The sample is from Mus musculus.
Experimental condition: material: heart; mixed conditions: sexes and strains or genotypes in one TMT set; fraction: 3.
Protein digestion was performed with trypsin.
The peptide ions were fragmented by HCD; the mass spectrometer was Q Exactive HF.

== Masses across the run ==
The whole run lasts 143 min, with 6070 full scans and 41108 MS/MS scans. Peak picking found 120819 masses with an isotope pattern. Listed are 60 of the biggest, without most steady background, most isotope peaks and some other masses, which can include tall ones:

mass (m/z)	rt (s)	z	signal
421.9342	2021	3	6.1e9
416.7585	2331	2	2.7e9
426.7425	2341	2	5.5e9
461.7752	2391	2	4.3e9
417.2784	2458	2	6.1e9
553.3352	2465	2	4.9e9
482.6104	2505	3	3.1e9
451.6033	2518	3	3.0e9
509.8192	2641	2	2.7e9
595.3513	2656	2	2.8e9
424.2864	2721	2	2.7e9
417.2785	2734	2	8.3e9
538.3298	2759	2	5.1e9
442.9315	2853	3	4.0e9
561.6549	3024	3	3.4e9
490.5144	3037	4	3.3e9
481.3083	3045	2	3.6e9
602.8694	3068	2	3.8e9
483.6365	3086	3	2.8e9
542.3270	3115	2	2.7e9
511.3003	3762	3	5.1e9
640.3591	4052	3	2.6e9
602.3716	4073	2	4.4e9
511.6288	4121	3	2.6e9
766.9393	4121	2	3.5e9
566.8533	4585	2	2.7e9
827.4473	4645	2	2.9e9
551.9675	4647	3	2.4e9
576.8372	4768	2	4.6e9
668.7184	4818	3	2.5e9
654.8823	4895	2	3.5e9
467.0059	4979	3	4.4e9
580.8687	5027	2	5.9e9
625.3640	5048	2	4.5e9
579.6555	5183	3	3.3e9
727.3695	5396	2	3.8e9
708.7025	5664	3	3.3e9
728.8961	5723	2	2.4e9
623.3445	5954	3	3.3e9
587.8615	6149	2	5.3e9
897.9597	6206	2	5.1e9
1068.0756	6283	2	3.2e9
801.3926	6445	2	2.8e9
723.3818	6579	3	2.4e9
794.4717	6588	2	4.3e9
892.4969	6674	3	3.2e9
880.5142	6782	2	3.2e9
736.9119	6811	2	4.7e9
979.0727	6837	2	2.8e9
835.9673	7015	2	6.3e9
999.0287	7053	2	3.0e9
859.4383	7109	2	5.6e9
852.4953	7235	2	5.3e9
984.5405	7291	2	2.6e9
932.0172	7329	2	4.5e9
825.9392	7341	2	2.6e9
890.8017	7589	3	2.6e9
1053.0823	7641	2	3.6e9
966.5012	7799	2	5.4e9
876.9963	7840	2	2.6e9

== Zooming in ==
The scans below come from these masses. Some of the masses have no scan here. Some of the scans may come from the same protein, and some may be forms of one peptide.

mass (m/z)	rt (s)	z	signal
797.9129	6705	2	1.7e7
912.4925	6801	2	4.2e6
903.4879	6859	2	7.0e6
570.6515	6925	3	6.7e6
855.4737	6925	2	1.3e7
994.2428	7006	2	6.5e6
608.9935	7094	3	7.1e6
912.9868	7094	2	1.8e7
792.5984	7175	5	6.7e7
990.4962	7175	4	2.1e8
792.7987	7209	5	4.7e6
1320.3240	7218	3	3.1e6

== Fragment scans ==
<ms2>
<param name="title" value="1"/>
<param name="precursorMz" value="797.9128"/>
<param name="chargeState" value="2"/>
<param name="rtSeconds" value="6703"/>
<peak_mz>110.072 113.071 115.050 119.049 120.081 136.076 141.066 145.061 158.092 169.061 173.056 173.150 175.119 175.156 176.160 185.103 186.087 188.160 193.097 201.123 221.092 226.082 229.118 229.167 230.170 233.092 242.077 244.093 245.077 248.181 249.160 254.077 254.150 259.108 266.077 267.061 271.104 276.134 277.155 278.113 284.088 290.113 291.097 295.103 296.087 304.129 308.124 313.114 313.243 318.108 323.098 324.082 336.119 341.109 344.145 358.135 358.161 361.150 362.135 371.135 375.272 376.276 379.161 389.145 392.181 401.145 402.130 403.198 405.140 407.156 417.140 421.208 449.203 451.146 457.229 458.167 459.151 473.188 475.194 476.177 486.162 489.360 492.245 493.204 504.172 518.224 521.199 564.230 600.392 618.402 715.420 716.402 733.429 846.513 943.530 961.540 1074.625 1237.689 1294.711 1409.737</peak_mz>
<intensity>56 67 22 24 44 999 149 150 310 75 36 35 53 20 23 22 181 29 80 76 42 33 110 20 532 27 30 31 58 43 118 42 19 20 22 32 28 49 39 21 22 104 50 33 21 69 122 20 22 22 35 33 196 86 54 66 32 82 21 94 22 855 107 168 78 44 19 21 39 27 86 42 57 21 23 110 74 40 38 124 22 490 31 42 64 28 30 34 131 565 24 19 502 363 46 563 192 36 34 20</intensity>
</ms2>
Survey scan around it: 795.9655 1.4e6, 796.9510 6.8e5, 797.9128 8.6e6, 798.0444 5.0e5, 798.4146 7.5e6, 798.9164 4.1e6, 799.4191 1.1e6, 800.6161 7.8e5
Rank 1: NADGYIDLDELK[TMT6plex]
ID confidence: confident
Lower-ranked matches: none in contention
What each peak is:
136.076 immonium Y
145.061 internal DG-CO
158.092 a2
169.061 b2-NH3
173.056 internal DG
186.087 b2
193.097 internal GY-CO
201.123 internal ID-CO
221.092 internal GY
229.118 internal ID
230.170 whole tag
244.093 internal ADG
245.077 internal DE
249.160 internal YI-CO
277.155 internal YI
284.088 b3-NH3
336.119 internal DGY
341.109 b4-NH3
344.145 internal DLD
358.135 b4
358.161 internal LDE
376.276 y1
392.181 internal YID
407.156 internal ADGY
449.203 internal DGYI
457.229 internal IDLD
473.188 internal DLDE
489.360 y2
493.204 a5
504.172 b5-NH3
521.199 b5
600.392 y3-H2O
618.402 y3
715.420 y4-H2O
716.402 y4-NH3
733.429 y4
846.513 y5
943.530 y6-H2O
961.540 y6
1074.625 y7
1237.689 y8
1294.711 y9
1409.737 y10

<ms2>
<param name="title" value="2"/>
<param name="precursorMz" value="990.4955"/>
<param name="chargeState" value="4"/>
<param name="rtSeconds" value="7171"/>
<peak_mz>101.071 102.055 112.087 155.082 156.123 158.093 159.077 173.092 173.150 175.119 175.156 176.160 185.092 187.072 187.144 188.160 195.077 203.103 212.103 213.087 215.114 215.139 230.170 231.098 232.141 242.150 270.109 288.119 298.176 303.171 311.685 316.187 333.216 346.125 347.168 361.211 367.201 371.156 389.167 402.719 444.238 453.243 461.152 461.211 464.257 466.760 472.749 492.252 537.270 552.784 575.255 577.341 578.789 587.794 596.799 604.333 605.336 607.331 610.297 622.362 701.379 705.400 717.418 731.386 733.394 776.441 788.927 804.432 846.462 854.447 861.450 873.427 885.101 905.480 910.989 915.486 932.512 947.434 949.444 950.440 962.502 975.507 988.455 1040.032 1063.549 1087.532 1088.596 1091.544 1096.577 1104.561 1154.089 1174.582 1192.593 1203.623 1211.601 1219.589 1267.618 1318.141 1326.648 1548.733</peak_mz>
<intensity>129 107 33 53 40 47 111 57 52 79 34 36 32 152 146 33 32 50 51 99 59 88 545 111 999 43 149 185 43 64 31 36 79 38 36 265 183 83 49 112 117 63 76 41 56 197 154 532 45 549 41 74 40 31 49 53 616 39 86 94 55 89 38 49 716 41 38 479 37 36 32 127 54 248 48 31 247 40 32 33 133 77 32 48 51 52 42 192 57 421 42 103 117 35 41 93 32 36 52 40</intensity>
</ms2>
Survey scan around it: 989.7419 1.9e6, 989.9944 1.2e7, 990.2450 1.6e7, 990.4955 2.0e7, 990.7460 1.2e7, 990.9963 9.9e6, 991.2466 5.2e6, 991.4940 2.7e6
Rank 1: [TMT6plex]-MMLQATGETITEDDIEELMK[TMT6plex]DGDK[TMT6plex]NNDGR isolated at M+2
ID confidence: confident
Lower-ranked matches: none in contention
What each peak is:
101.071 immonium Q
102.055 immonium E
112.087 immonium R-NH3
155.082 internal AT-H2O
158.093 y1-NH3
159.077 internal TG
173.092 internal AT
175.119 y1
187.072 internal GE
187.144 internal TI-CO
203.103 internal ET-CO
213.087 internal ET-H2O
215.114 y2-NH3
215.139 internal TI
230.170 whole tag
231.098 internal ET
232.141 y2
242.150 internal LQ
270.109 internal TGE-H2O
288.119 internal TGE
298.176 internal TIT-H2O
316.187 internal TIT
333.216 a1
346.125 internal TED
347.168 y3
361.211 b1
389.167 internal TGET
461.152 internal TEDD
461.211 y4
464.257 a2
466.760 y6²⁺
492.252 b2
552.784 y8²⁺
575.255 y5
577.341 a3
604.333 internal MK[TMT6plex]D
605.336 b3
610.297 y9²⁺
701.379 internal DK[TMT6plex]NN
705.400 a4
717.418 internal LMK[TMT6plex]D
731.386 y15³⁺
733.394 b4
776.441 a5
788.927 y10²⁺
804.432 b5
854.447 y11²⁺
905.480 b6
910.989 y12²⁺
915.486 y6-NH3
932.512 y6
962.502 b7
975.507 y13²⁺
1040.032 y14²⁺
1063.549 a8
1087.532 y8-NH3
1091.544 b8
1096.577 y15²⁺
1104.561 y8
1154.089 y16²⁺
1174.582 b9-H2O
1192.593 b9
1211.601 y17²⁺
1219.589 y9
1267.618 y18-NH3²⁺
1318.141 y19-NH3²⁺
1326.648 y19²⁺

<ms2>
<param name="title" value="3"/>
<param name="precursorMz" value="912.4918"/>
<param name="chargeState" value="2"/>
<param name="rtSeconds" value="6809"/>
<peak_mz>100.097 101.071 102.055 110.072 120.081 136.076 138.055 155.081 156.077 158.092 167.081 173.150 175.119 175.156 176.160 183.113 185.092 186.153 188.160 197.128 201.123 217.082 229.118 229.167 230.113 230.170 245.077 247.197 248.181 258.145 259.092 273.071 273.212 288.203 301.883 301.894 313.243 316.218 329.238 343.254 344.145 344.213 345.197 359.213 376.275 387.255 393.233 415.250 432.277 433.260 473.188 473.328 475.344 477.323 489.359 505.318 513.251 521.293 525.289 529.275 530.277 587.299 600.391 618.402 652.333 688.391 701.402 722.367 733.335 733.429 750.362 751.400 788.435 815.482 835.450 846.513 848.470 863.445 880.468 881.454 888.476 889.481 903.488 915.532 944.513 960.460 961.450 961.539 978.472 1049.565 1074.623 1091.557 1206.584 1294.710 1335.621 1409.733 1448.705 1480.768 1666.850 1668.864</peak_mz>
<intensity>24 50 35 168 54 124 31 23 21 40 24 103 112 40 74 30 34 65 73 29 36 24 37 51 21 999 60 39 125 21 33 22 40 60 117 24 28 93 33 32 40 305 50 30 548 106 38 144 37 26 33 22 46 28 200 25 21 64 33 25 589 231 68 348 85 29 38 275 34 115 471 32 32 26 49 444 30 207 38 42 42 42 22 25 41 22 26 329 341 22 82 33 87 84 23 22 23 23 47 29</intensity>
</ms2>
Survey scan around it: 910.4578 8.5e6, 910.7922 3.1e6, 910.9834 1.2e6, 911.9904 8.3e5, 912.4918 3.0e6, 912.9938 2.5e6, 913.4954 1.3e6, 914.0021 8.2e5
Relative to scan 1, the neutral mass is about 229.16 Da heavier. Recurring here: that scan's y2, y3, y4, y5, y6, y7, y9 and y10. Moved by the same mass: that scan's b2 to 415.250, b4 to 587.299, b5 to 750.362.
Rank 1: [TMT6plex]-NADGYIDLDELK[TMT6plex]
ID confidence: confident
Lower-ranked matches: none in contention
What each peak is:
102.055 immonium E
136.076 immonium Y
201.123 internal ID-CO
217.082 internal DE-CO
229.118 internal ID
230.170 whole tag
245.077 internal DE
316.218 a1
344.145 internal DLD
344.213 b1
376.275 y1
387.255 a2
415.250 b2
473.188 internal DLDE
489.359 y2
513.251 b3-NH3
530.277 b3
587.299 b4
600.391 y3-H2O
618.402 y3
722.367 a5
733.335 b5-NH3
733.429 y4
750.362 b5
835.450 a6
846.513 y5
863.445 b6
903.488 precursor-H2O²⁺
944.513 y6-NH3
960.460 b7-H2O
961.450 b7-NH3
961.539 y6
978.472 b7
1074.623 y7
1091.557 b8
1206.584 b9
1294.710 y9
1335.621 b10
1409.733 y10
1448.705 b11
1480.768 y11

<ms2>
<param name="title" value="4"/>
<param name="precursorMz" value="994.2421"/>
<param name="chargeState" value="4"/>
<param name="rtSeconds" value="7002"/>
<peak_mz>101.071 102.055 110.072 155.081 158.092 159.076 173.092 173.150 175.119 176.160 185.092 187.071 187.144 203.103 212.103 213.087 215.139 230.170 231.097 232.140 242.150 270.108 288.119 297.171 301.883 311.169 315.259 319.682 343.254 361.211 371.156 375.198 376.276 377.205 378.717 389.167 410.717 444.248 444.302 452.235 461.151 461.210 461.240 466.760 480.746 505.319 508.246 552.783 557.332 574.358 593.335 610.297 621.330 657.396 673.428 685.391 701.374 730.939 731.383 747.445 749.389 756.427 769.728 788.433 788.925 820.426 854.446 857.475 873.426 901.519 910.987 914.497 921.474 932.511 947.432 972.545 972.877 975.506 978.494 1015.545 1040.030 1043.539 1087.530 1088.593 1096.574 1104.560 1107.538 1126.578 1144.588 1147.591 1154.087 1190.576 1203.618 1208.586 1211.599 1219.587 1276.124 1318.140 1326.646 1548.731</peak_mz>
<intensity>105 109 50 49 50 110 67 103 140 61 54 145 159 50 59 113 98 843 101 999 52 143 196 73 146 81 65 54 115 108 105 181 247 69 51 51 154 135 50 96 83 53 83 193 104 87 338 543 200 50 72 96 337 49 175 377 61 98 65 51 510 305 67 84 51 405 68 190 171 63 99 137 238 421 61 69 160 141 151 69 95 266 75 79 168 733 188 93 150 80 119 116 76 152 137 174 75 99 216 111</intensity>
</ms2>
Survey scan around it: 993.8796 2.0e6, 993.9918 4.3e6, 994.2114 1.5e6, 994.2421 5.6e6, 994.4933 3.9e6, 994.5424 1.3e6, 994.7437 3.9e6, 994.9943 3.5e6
Rank 1: [TMT6plex]-MM[Oxidation]LQATGETITEDDIEELMK[TMT6plex]DGDK[TMT6plex]NNDGR isolated at M+1
ID confidence: possible
Lower-ranked matches: [TMT6plex]-M[Oxidation]MLQATGETITEDDIEELMK[TMT6plex]DGDK[TMT6plex]NNDGR isolated at M+1 (possible)
What each peak is under the best match:
101.071 immonium Q
102.055 immonium E
155.081 internal AT-H2O
158.092 y1-NH3
159.076 internal TG
173.092 internal AT
175.119 y1
187.071 internal GE
187.144 internal TI-CO
203.103 internal ET-CO
213.087 internal ET-H2O
215.139 internal TI
230.170 whole tag
231.097 internal ET
232.140 y2
242.150 internal LQ
270.108 internal TGE-H2O
288.119 internal TGE
361.211 b1
389.167 internal TGET
444.248 b2-CH4SO
461.151 internal TEDD
461.210 y4
466.760 y6²⁺
508.246 b2
552.783 y8²⁺
557.332 b3-CH4SO
593.335 a3
610.297 y9²⁺
621.330 b3
685.391 b4-CH4SO
701.374 internal DK[TMT6plex]NN
731.383 y15³⁺
749.389 b4
756.427 b5-CH4SO
769.728 y16³⁺
788.925 y10²⁺
820.426 b5
854.446 y11²⁺
857.475 b6-CH4SO
910.987 y12²⁺
914.497 y6-H2O
921.474 b6
932.511 y6
975.506 y13²⁺
978.494 b7
1040.030 y14²⁺
1043.539 b8-CH4SO
1087.530 y8-NH3
1096.574 y15²⁺
1104.560 y8
1107.538 b8
1144.588 b9-CH4SO
1154.087 y16²⁺
1190.576 b9-H2O
1208.586 b9
1211.599 y17²⁺
1219.587 y9
1276.124 y18²⁺
1318.140 y19-NH3²⁺
1326.646 y19²⁺

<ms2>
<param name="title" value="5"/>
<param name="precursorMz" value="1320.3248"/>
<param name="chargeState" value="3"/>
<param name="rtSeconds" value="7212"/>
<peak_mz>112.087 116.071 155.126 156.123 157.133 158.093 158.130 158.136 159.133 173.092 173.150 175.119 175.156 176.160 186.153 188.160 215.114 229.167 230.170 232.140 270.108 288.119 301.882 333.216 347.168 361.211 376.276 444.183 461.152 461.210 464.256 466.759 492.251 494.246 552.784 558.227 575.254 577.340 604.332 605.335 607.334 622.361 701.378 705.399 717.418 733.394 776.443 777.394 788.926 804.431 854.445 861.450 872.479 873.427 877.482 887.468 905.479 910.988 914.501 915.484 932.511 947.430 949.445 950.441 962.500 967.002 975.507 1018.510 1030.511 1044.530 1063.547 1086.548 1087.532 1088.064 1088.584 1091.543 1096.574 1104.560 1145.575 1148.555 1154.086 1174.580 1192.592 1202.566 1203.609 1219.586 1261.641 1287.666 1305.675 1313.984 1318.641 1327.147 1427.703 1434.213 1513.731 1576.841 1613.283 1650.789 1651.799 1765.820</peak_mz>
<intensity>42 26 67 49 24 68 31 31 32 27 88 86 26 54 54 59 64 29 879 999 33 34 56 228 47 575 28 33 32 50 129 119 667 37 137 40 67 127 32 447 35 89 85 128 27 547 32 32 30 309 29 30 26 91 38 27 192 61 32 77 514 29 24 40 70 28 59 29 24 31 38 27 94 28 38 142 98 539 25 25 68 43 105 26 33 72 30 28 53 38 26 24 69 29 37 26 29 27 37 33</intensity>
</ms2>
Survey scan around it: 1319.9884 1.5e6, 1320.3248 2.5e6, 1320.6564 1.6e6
Rank 1: [TMT6plex]-MMLQATGETITEDDIEELMK[TMT6plex]DGDK[TMT6plex]NNDGR isolated at M+2
ID confidence: confident
Lower-ranked matches: none in contention
What each peak is:
112.087 immonium R-NH3
158.093 y1-NH3
173.092 internal AT
175.119 y1
215.114 y2-NH3
230.170 whole tag
232.140 y2
270.108 internal TGE-H2O
288.119 internal TGE
333.216 a1
347.168 y3
361.211 b1
444.183 y4-NH3
461.152 internal TEDD
461.210 y4
464.256 a2
466.759 y6²⁺
492.251 b2
552.784 y8²⁺
558.227 y5-NH3
575.254 y5
577.340 a3
604.332 internal MK[TMT6plex]D
605.335 b3
701.378 internal DK[TMT6plex]NN
705.399 a4
717.418 internal LMK[TMT6plex]D
733.394 b4
788.926 y10²⁺
804.431 b5
854.445 y11²⁺
877.482 a6
887.468 b6-H2O
905.479 b6
910.988 y12²⁺
914.501 y6-H2O
915.484 y6-NH3
932.511 y6
962.500 b7
967.002 y13-NH3²⁺
975.507 y13²⁺
1030.511 y7-NH3
1063.547 a8
1086.548 y8-H2O
1087.532 y8-NH3
1088.064 y15-NH3²⁺
1091.543 b8
1096.574 y15²⁺
1104.560 y8
1145.575 y16-NH3²⁺
1154.086 y16²⁺
1174.580 b9-H2O
1192.592 b9
1202.566 y9-NH3
1219.586 y9
1287.666 b10-H2O
1305.675 b10
1313.984 precursor-NH3³⁺
1576.841 y10
1650.789 b13
1651.799 b13 13C
1765.820 b14

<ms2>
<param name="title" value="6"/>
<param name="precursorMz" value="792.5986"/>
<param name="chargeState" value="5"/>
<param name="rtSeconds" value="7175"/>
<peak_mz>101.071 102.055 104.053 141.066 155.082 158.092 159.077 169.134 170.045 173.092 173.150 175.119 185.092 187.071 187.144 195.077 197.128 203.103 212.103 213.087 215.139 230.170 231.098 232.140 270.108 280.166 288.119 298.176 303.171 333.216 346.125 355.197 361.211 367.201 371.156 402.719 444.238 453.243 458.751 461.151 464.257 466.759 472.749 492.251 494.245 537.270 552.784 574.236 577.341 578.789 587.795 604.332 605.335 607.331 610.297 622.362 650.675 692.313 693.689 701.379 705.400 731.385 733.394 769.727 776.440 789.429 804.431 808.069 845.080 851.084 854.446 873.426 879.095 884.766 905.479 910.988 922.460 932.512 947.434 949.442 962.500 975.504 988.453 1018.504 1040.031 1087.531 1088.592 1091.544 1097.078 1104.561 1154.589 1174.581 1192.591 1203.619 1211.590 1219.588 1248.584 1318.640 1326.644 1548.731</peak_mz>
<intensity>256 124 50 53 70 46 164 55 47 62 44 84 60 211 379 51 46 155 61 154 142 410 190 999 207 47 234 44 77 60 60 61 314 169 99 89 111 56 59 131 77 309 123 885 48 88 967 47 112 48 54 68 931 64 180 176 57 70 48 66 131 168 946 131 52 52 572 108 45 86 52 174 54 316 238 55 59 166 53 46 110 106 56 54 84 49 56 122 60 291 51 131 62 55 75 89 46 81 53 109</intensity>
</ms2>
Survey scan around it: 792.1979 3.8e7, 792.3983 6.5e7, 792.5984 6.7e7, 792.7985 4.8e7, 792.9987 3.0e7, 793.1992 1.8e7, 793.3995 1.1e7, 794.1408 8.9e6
Rank 1: [TMT6plex]-MMLQATGETITEDDIEELMK[TMT6plex]DGDK[TMT6plex]NNDGR isolated at M+2
ID confidence: confident
Lower-ranked matches: none in contention
What each peak is:
101.071 immonium Q
102.055 immonium E
104.053 immonium M
141.066 internal TG-H2O
155.082 internal AT-H2O
158.092 y1-NH3
159.077 internal TG
173.092 internal AT
175.119 y1
187.071 internal GE
187.144 internal TI-CO
197.128 internal TI-H2O
203.103 internal ET-CO
213.087 internal ET-H2O
215.139 internal TI
230.170 whole tag
231.098 internal ET
232.140 y2
270.108 internal TGE-H2O
288.119 internal TGE
333.216 a1
346.125 internal TED
361.211 b1
461.151 internal TEDD
464.257 a2
466.759 y6²⁺
492.251 b2
552.784 y8²⁺
577.341 a3
604.332 internal MK[TMT6plex]D
605.335 b3
610.297 y9²⁺
650.675 y13³⁺
693.689 y14³⁺
701.379 internal DK[TMT6plex]NN
705.400 a4
731.385 y15³⁺
733.394 b4
769.727 y16³⁺
776.440 a5
804.431 b5
808.069 y17³⁺
851.084 y18³⁺
854.446 y11²⁺
884.766 y19³⁺
905.479 b6
910.988 y12²⁺
922.460 y20³⁺
932.512 y6
962.500 b7
975.504 y13²⁺
1040.031 y14²⁺
1087.531 y8-NH3
1091.544 b8
1104.561 y8
1174.581 b9-H2O
1192.591 b9
1211.590 y17²⁺
1219.588 y9
1326.644 y19²⁺

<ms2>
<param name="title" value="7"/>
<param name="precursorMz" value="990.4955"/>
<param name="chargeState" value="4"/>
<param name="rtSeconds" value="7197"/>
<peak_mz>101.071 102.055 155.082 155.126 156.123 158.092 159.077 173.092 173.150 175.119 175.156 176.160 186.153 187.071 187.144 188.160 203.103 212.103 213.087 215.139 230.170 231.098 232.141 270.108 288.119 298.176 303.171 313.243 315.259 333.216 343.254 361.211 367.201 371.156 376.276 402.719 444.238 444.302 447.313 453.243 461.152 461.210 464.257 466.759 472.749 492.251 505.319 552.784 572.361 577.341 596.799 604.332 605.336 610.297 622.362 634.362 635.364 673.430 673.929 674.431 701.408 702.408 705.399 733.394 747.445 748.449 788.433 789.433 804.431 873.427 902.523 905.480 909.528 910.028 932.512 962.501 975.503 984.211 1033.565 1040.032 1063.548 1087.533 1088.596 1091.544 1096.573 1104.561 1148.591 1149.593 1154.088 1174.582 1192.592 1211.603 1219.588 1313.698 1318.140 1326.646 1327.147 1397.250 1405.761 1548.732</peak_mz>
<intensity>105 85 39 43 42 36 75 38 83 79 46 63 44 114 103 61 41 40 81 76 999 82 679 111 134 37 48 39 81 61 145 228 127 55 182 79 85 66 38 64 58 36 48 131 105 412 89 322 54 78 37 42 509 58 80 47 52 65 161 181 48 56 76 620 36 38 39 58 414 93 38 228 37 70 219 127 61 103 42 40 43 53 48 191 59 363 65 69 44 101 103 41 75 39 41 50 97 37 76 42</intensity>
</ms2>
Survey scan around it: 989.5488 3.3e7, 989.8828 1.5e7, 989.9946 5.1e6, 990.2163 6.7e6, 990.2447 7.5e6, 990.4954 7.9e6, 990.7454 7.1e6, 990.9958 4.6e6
Rank 1: [TMT6plex]-MMLQATGETITEDDIEELMK[TMT6plex]DGDK[TMT6plex]NNDGR isolated at M+2
ID confidence: confident
Lower-ranked matches: none in contention
What each peak is:
101.071 immonium Q
102.055 immonium E
155.082 internal AT-H2O
158.092 y1-NH3
159.077 internal TG
173.092 internal AT
175.119 y1
187.071 internal GE
187.144 internal TI-CO
203.103 internal ET-CO
213.087 internal ET-H2O
215.139 internal TI
230.170 whole tag
231.098 internal ET
232.141 y2
270.108 internal TGE-H2O
288.119 internal TGE
333.216 a1
361.211 b1
461.152 internal TEDD
461.210 y4
464.257 a2
466.759 y6²⁺
492.251 b2
552.784 y8²⁺
577.341 a3
604.332 internal MK[TMT6plex]D
605.336 b3
610.297 y9²⁺
705.399 a4
733.394 b4
804.431 b5
905.480 b6
932.512 y6
962.501 b7
975.503 y13²⁺
1040.032 y14²⁺
1063.548 a8
1087.533 y8-NH3
1091.544 b8
1096.573 y15²⁺
1104.561 y8
1154.088 y16²⁺
1174.582 b9-H2O
1192.592 b9
1211.603 y17²⁺
1219.588 y9
1318.140 y19-NH3²⁺
1326.646 y19²⁺
1327.147 y19²⁺ 13C

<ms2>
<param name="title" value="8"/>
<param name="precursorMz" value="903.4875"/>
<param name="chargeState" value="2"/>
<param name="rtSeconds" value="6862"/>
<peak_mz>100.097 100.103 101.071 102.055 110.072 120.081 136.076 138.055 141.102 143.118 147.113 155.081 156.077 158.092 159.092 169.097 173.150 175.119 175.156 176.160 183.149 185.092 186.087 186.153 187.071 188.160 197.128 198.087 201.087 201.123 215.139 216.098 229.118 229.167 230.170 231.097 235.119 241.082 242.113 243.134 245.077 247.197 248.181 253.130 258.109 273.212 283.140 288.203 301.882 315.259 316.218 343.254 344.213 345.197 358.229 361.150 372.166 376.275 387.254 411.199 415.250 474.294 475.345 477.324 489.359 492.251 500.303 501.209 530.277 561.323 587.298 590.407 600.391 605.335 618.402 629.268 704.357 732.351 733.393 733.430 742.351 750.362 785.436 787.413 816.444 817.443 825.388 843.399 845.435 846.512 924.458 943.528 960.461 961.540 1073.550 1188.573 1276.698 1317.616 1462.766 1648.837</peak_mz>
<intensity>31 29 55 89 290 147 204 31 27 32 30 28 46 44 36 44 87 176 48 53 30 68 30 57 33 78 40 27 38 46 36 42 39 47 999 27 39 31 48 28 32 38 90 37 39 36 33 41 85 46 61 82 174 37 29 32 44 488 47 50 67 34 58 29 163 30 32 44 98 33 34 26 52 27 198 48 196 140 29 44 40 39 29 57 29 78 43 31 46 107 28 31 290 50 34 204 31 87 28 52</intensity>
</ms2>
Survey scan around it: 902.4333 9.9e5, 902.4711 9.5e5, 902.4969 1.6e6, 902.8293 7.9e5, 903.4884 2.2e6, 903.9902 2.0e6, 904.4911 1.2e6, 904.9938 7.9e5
Rank 1: unidentified

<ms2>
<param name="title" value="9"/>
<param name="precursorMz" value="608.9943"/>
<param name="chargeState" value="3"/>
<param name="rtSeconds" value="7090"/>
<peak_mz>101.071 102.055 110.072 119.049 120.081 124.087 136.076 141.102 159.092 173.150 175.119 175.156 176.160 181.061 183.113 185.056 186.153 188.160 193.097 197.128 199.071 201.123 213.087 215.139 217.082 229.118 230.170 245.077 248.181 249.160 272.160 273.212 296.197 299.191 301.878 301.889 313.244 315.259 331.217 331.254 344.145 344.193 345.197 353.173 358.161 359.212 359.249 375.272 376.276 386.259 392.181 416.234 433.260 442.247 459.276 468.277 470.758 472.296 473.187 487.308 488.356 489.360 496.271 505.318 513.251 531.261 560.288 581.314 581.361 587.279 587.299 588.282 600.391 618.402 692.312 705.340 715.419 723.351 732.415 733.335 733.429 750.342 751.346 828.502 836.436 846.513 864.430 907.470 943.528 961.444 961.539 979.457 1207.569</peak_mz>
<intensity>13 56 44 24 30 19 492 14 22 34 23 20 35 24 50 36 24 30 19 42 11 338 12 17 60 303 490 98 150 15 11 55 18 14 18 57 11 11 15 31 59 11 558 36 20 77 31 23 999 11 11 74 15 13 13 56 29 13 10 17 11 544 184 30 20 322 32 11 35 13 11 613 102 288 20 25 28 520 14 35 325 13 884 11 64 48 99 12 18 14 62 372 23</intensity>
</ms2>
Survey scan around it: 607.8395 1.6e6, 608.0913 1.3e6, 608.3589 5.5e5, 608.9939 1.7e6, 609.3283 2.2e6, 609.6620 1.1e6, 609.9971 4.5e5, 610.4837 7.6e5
Compared with scan 3, this peptide measures about 0.99 Da heavier. Recurring here: that scan's y1, y2, y3, y4, y5 and y6. Shifted by that mass: that scan's b1 to 345.197, b2 to 416.234, b3 to 531.261, b4 to 588.282, b5 to 751.346.
Rank 1: [TMT6plex]-N[Deamidated]ADGYIDLDELK[TMT6plex]
ID confidence: confident
Lower-ranked matches: none in contention
What each peak is:
102.055 immonium E
136.076 immonium Y
201.123 internal ID-CO
217.082 internal DE-CO
229.118 internal ID
230.170 whole tag
245.077 internal DE
344.145 internal DLD
345.197 b1
358.161 internal LDE
359.249 y1-NH3
376.276 y1
392.181 internal YID
416.234 b2
473.187 internal DLDE
489.360 y2
513.251 b3-H2O
531.261 b3
560.288 a4
588.282 b4
600.391 y3-H2O
618.402 y3
715.419 y4-H2O
723.351 a5
733.335 b5-H2O
733.429 y4
751.346 b5
828.502 y5-H2O
836.436 a6
846.513 y5
864.430 b6
943.528 y6-H2O
961.444 b7-H2O
961.539 y6
979.457 b7
1207.569 b9

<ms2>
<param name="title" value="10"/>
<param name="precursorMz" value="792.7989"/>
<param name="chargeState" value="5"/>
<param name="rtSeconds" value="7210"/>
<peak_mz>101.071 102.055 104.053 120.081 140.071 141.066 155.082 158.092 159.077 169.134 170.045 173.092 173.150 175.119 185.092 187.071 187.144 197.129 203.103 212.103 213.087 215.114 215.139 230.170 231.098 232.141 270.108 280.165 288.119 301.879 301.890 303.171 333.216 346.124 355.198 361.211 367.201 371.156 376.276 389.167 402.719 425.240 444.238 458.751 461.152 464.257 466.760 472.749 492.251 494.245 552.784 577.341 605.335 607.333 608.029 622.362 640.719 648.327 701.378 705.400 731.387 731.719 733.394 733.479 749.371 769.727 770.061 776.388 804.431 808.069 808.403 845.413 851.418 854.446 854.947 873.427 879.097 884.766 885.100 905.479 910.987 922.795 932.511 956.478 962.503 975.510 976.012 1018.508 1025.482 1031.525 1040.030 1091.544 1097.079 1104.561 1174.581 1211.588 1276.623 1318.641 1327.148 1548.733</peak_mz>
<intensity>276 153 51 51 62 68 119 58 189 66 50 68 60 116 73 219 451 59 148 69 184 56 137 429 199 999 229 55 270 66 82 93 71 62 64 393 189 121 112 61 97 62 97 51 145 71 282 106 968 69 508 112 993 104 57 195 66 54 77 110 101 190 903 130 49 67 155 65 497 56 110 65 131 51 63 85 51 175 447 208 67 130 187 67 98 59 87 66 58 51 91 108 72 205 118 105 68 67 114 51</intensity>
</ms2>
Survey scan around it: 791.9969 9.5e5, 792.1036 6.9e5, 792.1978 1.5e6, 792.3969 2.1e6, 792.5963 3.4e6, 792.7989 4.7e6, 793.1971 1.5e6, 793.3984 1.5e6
Rank 1: [TMT6plex]-MMLQATGETITEDDIEELMK[TMT6plex]DGDK[TMT6plex]NNDGR isolated at M+3
ID confidence: confident
Lower-ranked matches: none in contention
What each peak is:
101.071 immonium Q
102.055 immonium E
104.053 immonium M
141.066 internal TG-H2O
155.082 internal AT-H2O
158.092 y1-NH3
159.077 internal TG
173.092 internal AT
175.119 y1
187.071 internal GE
187.144 internal TI-CO
197.129 internal TI-H2O
203.103 internal ET-CO
213.087 internal ET-H2O
215.114 y2-NH3
215.139 internal TI
230.170 whole tag
231.098 internal ET
232.141 y2
270.108 internal TGE-H2O
288.119 internal TGE
333.216 a1
346.124 internal TED
361.211 b1
389.167 internal TGET
461.152 internal TEDD
464.257 a2
466.760 y6²⁺
492.251 b2
552.784 y8²⁺
577.341 a3
605.335 b3
701.378 internal DK[TMT6plex]NN
705.400 a4
731.387 y15³⁺
731.719 y15³⁺ 13C
733.394 b4
769.727 y16³⁺
770.061 y16³⁺ 13C
804.431 b5
808.069 y17³⁺
808.403 y17³⁺ 13C
854.446 y11²⁺
854.947 y11²⁺ 13C
884.766 y19³⁺
885.100 y19³⁺ 13C
905.479 b6
910.987 y12²⁺
932.511 y6
962.503 b7
975.510 y13²⁺
976.012 y13²⁺ 13C
1031.525 y14-NH3²⁺
1040.030 y14²⁺
1091.544 b8
1104.561 y8
1174.581 b9-H2O

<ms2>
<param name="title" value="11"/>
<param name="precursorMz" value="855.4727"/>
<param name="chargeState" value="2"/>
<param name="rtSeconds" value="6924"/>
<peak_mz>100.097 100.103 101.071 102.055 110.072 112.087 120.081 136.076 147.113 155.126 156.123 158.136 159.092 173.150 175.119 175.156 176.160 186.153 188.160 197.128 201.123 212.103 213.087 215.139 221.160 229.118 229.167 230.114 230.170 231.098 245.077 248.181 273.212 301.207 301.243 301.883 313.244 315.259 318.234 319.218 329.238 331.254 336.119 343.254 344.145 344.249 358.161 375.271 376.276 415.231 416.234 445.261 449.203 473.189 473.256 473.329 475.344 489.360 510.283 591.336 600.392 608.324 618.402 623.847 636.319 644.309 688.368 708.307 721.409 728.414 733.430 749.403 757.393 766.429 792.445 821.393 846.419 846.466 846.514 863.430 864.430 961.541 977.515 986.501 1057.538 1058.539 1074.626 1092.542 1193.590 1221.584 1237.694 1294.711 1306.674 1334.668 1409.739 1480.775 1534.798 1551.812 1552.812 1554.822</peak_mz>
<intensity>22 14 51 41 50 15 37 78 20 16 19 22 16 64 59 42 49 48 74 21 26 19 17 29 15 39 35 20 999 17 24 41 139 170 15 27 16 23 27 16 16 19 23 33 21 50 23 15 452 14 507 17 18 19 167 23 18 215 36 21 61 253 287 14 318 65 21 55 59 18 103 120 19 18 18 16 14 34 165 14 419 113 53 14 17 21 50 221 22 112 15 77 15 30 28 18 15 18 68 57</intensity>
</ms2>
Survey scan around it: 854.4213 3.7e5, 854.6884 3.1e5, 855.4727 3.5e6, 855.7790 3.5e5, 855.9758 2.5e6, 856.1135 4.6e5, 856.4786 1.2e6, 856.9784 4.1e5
Relative to scan 3, the neutral mass is about 114.04 Da lighter. The peaks in common include that scan's y2, y3, y4, y5, y6, y7, y9 and y10. Moved by the same mass: scan 3's b2 to 301.207 (b1 here), b3 to 416.234 (b2 here), b4 to 473.256 (b3 here), b5 to 636.319 (b4 here), b6 to 749.403 (b5 here).
Rank 1: [TMT6plex]-ADGYIDLDELK[TMT6plex]
ID confidence: confident
Lower-ranked matches: none in contention
What each peak is:
102.055 immonium E
136.076 immonium Y
201.123 internal ID-CO
229.118 internal ID
230.170 whole tag
245.077 internal DE
273.212 a1
301.207 b1
336.119 internal DGY
344.145 internal DLD
358.161 internal LDE
376.276 y1
416.234 b2
445.261 a3
449.203 internal DGYI
473.189 internal DLDE
473.256 b3
489.360 y2
600.392 y3-H2O
608.324 a4
618.402 y3
636.319 b4
721.409 a5
733.430 y4
749.403 b5
846.419 b6-H2O
846.466 precursor-H2O²⁺
846.514 y5
864.430 b6
961.541 y6
977.515 b7
1074.626 y7
1092.542 b8
1193.590 a9
1221.584 b9
1237.694 y8
1294.711 y9
1306.674 a10
1334.668 b10
1409.739 y10

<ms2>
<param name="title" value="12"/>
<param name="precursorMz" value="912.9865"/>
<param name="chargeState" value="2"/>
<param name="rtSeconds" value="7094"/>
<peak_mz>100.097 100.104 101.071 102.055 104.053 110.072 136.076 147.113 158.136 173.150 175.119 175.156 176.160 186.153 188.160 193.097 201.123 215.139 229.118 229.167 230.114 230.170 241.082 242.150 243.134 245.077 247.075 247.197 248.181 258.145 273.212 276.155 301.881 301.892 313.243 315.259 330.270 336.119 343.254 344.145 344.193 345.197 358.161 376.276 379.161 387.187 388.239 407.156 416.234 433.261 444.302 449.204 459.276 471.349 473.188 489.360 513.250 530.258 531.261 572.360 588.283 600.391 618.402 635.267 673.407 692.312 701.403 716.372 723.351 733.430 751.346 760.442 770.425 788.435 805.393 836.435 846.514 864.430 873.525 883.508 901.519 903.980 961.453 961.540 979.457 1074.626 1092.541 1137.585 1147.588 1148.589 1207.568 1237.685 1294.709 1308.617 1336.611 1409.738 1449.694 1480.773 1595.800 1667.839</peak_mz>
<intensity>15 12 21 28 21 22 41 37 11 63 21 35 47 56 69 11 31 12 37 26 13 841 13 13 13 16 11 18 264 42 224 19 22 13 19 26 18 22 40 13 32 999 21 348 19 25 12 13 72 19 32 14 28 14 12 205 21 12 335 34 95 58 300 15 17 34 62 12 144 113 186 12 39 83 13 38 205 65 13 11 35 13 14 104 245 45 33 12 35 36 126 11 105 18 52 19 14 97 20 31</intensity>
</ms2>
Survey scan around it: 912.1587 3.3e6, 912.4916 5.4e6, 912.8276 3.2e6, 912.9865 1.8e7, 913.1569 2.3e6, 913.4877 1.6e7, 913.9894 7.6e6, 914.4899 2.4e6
Same neutral mass as scan 9, in a different charge state and at about the same time. Shared peaks include scan 9's b7, b9, y1, y2, y3, y4, y5 and y6.
Rank 1: [TMT6plex]-N[Deamidated]ADGYIDLDELK[TMT6plex]
ID confidence: confident
Lower-ranked matches: none in contention
What each peak is:
102.055 immonium E
136.076 immonium Y
201.123 internal ID-CO
215.139 internal EL-CO
229.118 internal ID
230.170 whole tag
243.134 internal EL
245.077 internal DE
336.119 internal DGY
344.145 internal DLD
345.197 b1
358.161 internal LDE
376.276 y1
388.239 a2
407.156 internal ADGY
416.234 b2
449.204 internal DGYI
471.349 y2-H2O
473.188 internal DLDE
489.360 y2
513.250 b3-H2O
531.261 b3
588.283 b4
600.391 y3-H2O
618.402 y3
723.351 a5
733.430 y4
751.346 b5
836.435 a6
846.514 y5
864.430 b6
903.980 precursor-H2O²⁺
961.453 b7-H2O
961.540 y6
979.457 b7
1074.626 y7
1092.541 b8
1207.568 b9
1237.685 y8
1294.709 y9
1308.617 a10
1336.611 b10
1409.738 y10
1449.694 b11
1480.773 y11

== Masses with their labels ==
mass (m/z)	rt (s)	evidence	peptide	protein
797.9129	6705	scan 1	NADGYIDLDELK[TMT6plex]	Tnnc1
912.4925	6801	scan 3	[TMT6plex]-NADGYIDLDELK[TMT6plex]	Tnnc1
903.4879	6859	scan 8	no label	-
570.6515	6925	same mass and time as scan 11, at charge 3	[TMT6plex]-ADGYIDLDELK[TMT6plex]	Tnnc1
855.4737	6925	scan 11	[TMT6plex]-ADGYIDLDELK[TMT6plex]	Tnnc1
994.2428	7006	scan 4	[TMT6plex]-MM[Oxidation]LQATGETITEDDIEELMK[TMT6plex]DGDK[TMT6plex]NNDGR isolated at M+1 (site uncertain)	Tnnc1
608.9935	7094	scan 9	[TMT6plex]-N[Deamidated]ADGYIDLDELK[TMT6plex]	Tnnc1
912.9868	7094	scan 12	[TMT6plex]-N[Deamidated]ADGYIDLDELK[TMT6plex]	Tnnc1
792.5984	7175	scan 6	[TMT6plex]-MMLQATGETITEDDIEELMK[TMT6plex]DGDK[TMT6plex]NNDGR isolated at M+2	Tnnc1
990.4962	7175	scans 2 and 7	[TMT6plex]-MMLQATGETITEDDIEELMK[TMT6plex]DGDK[TMT6plex]NNDGR isolated at M+2	Tnnc1
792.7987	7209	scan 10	[TMT6plex]-MMLQATGETITEDDIEELMK[TMT6plex]DGDK[TMT6plex]NNDGR isolated at M+3	Tnnc1
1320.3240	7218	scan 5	[TMT6plex]-MMLQATGETITEDDIEELMK[TMT6plex]DGDK[TMT6plex]NNDGR isolated at M+2	Tnnc1

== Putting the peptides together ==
- Scans 1, 2, 3, 4, 5, 6, 7, 9, 10, 11 and 12: 3 peptides of Troponin C, slow skeletal and cardiac muscles (Tnnc1, P19123). These scans cover residues 107-147 of its 161 residues.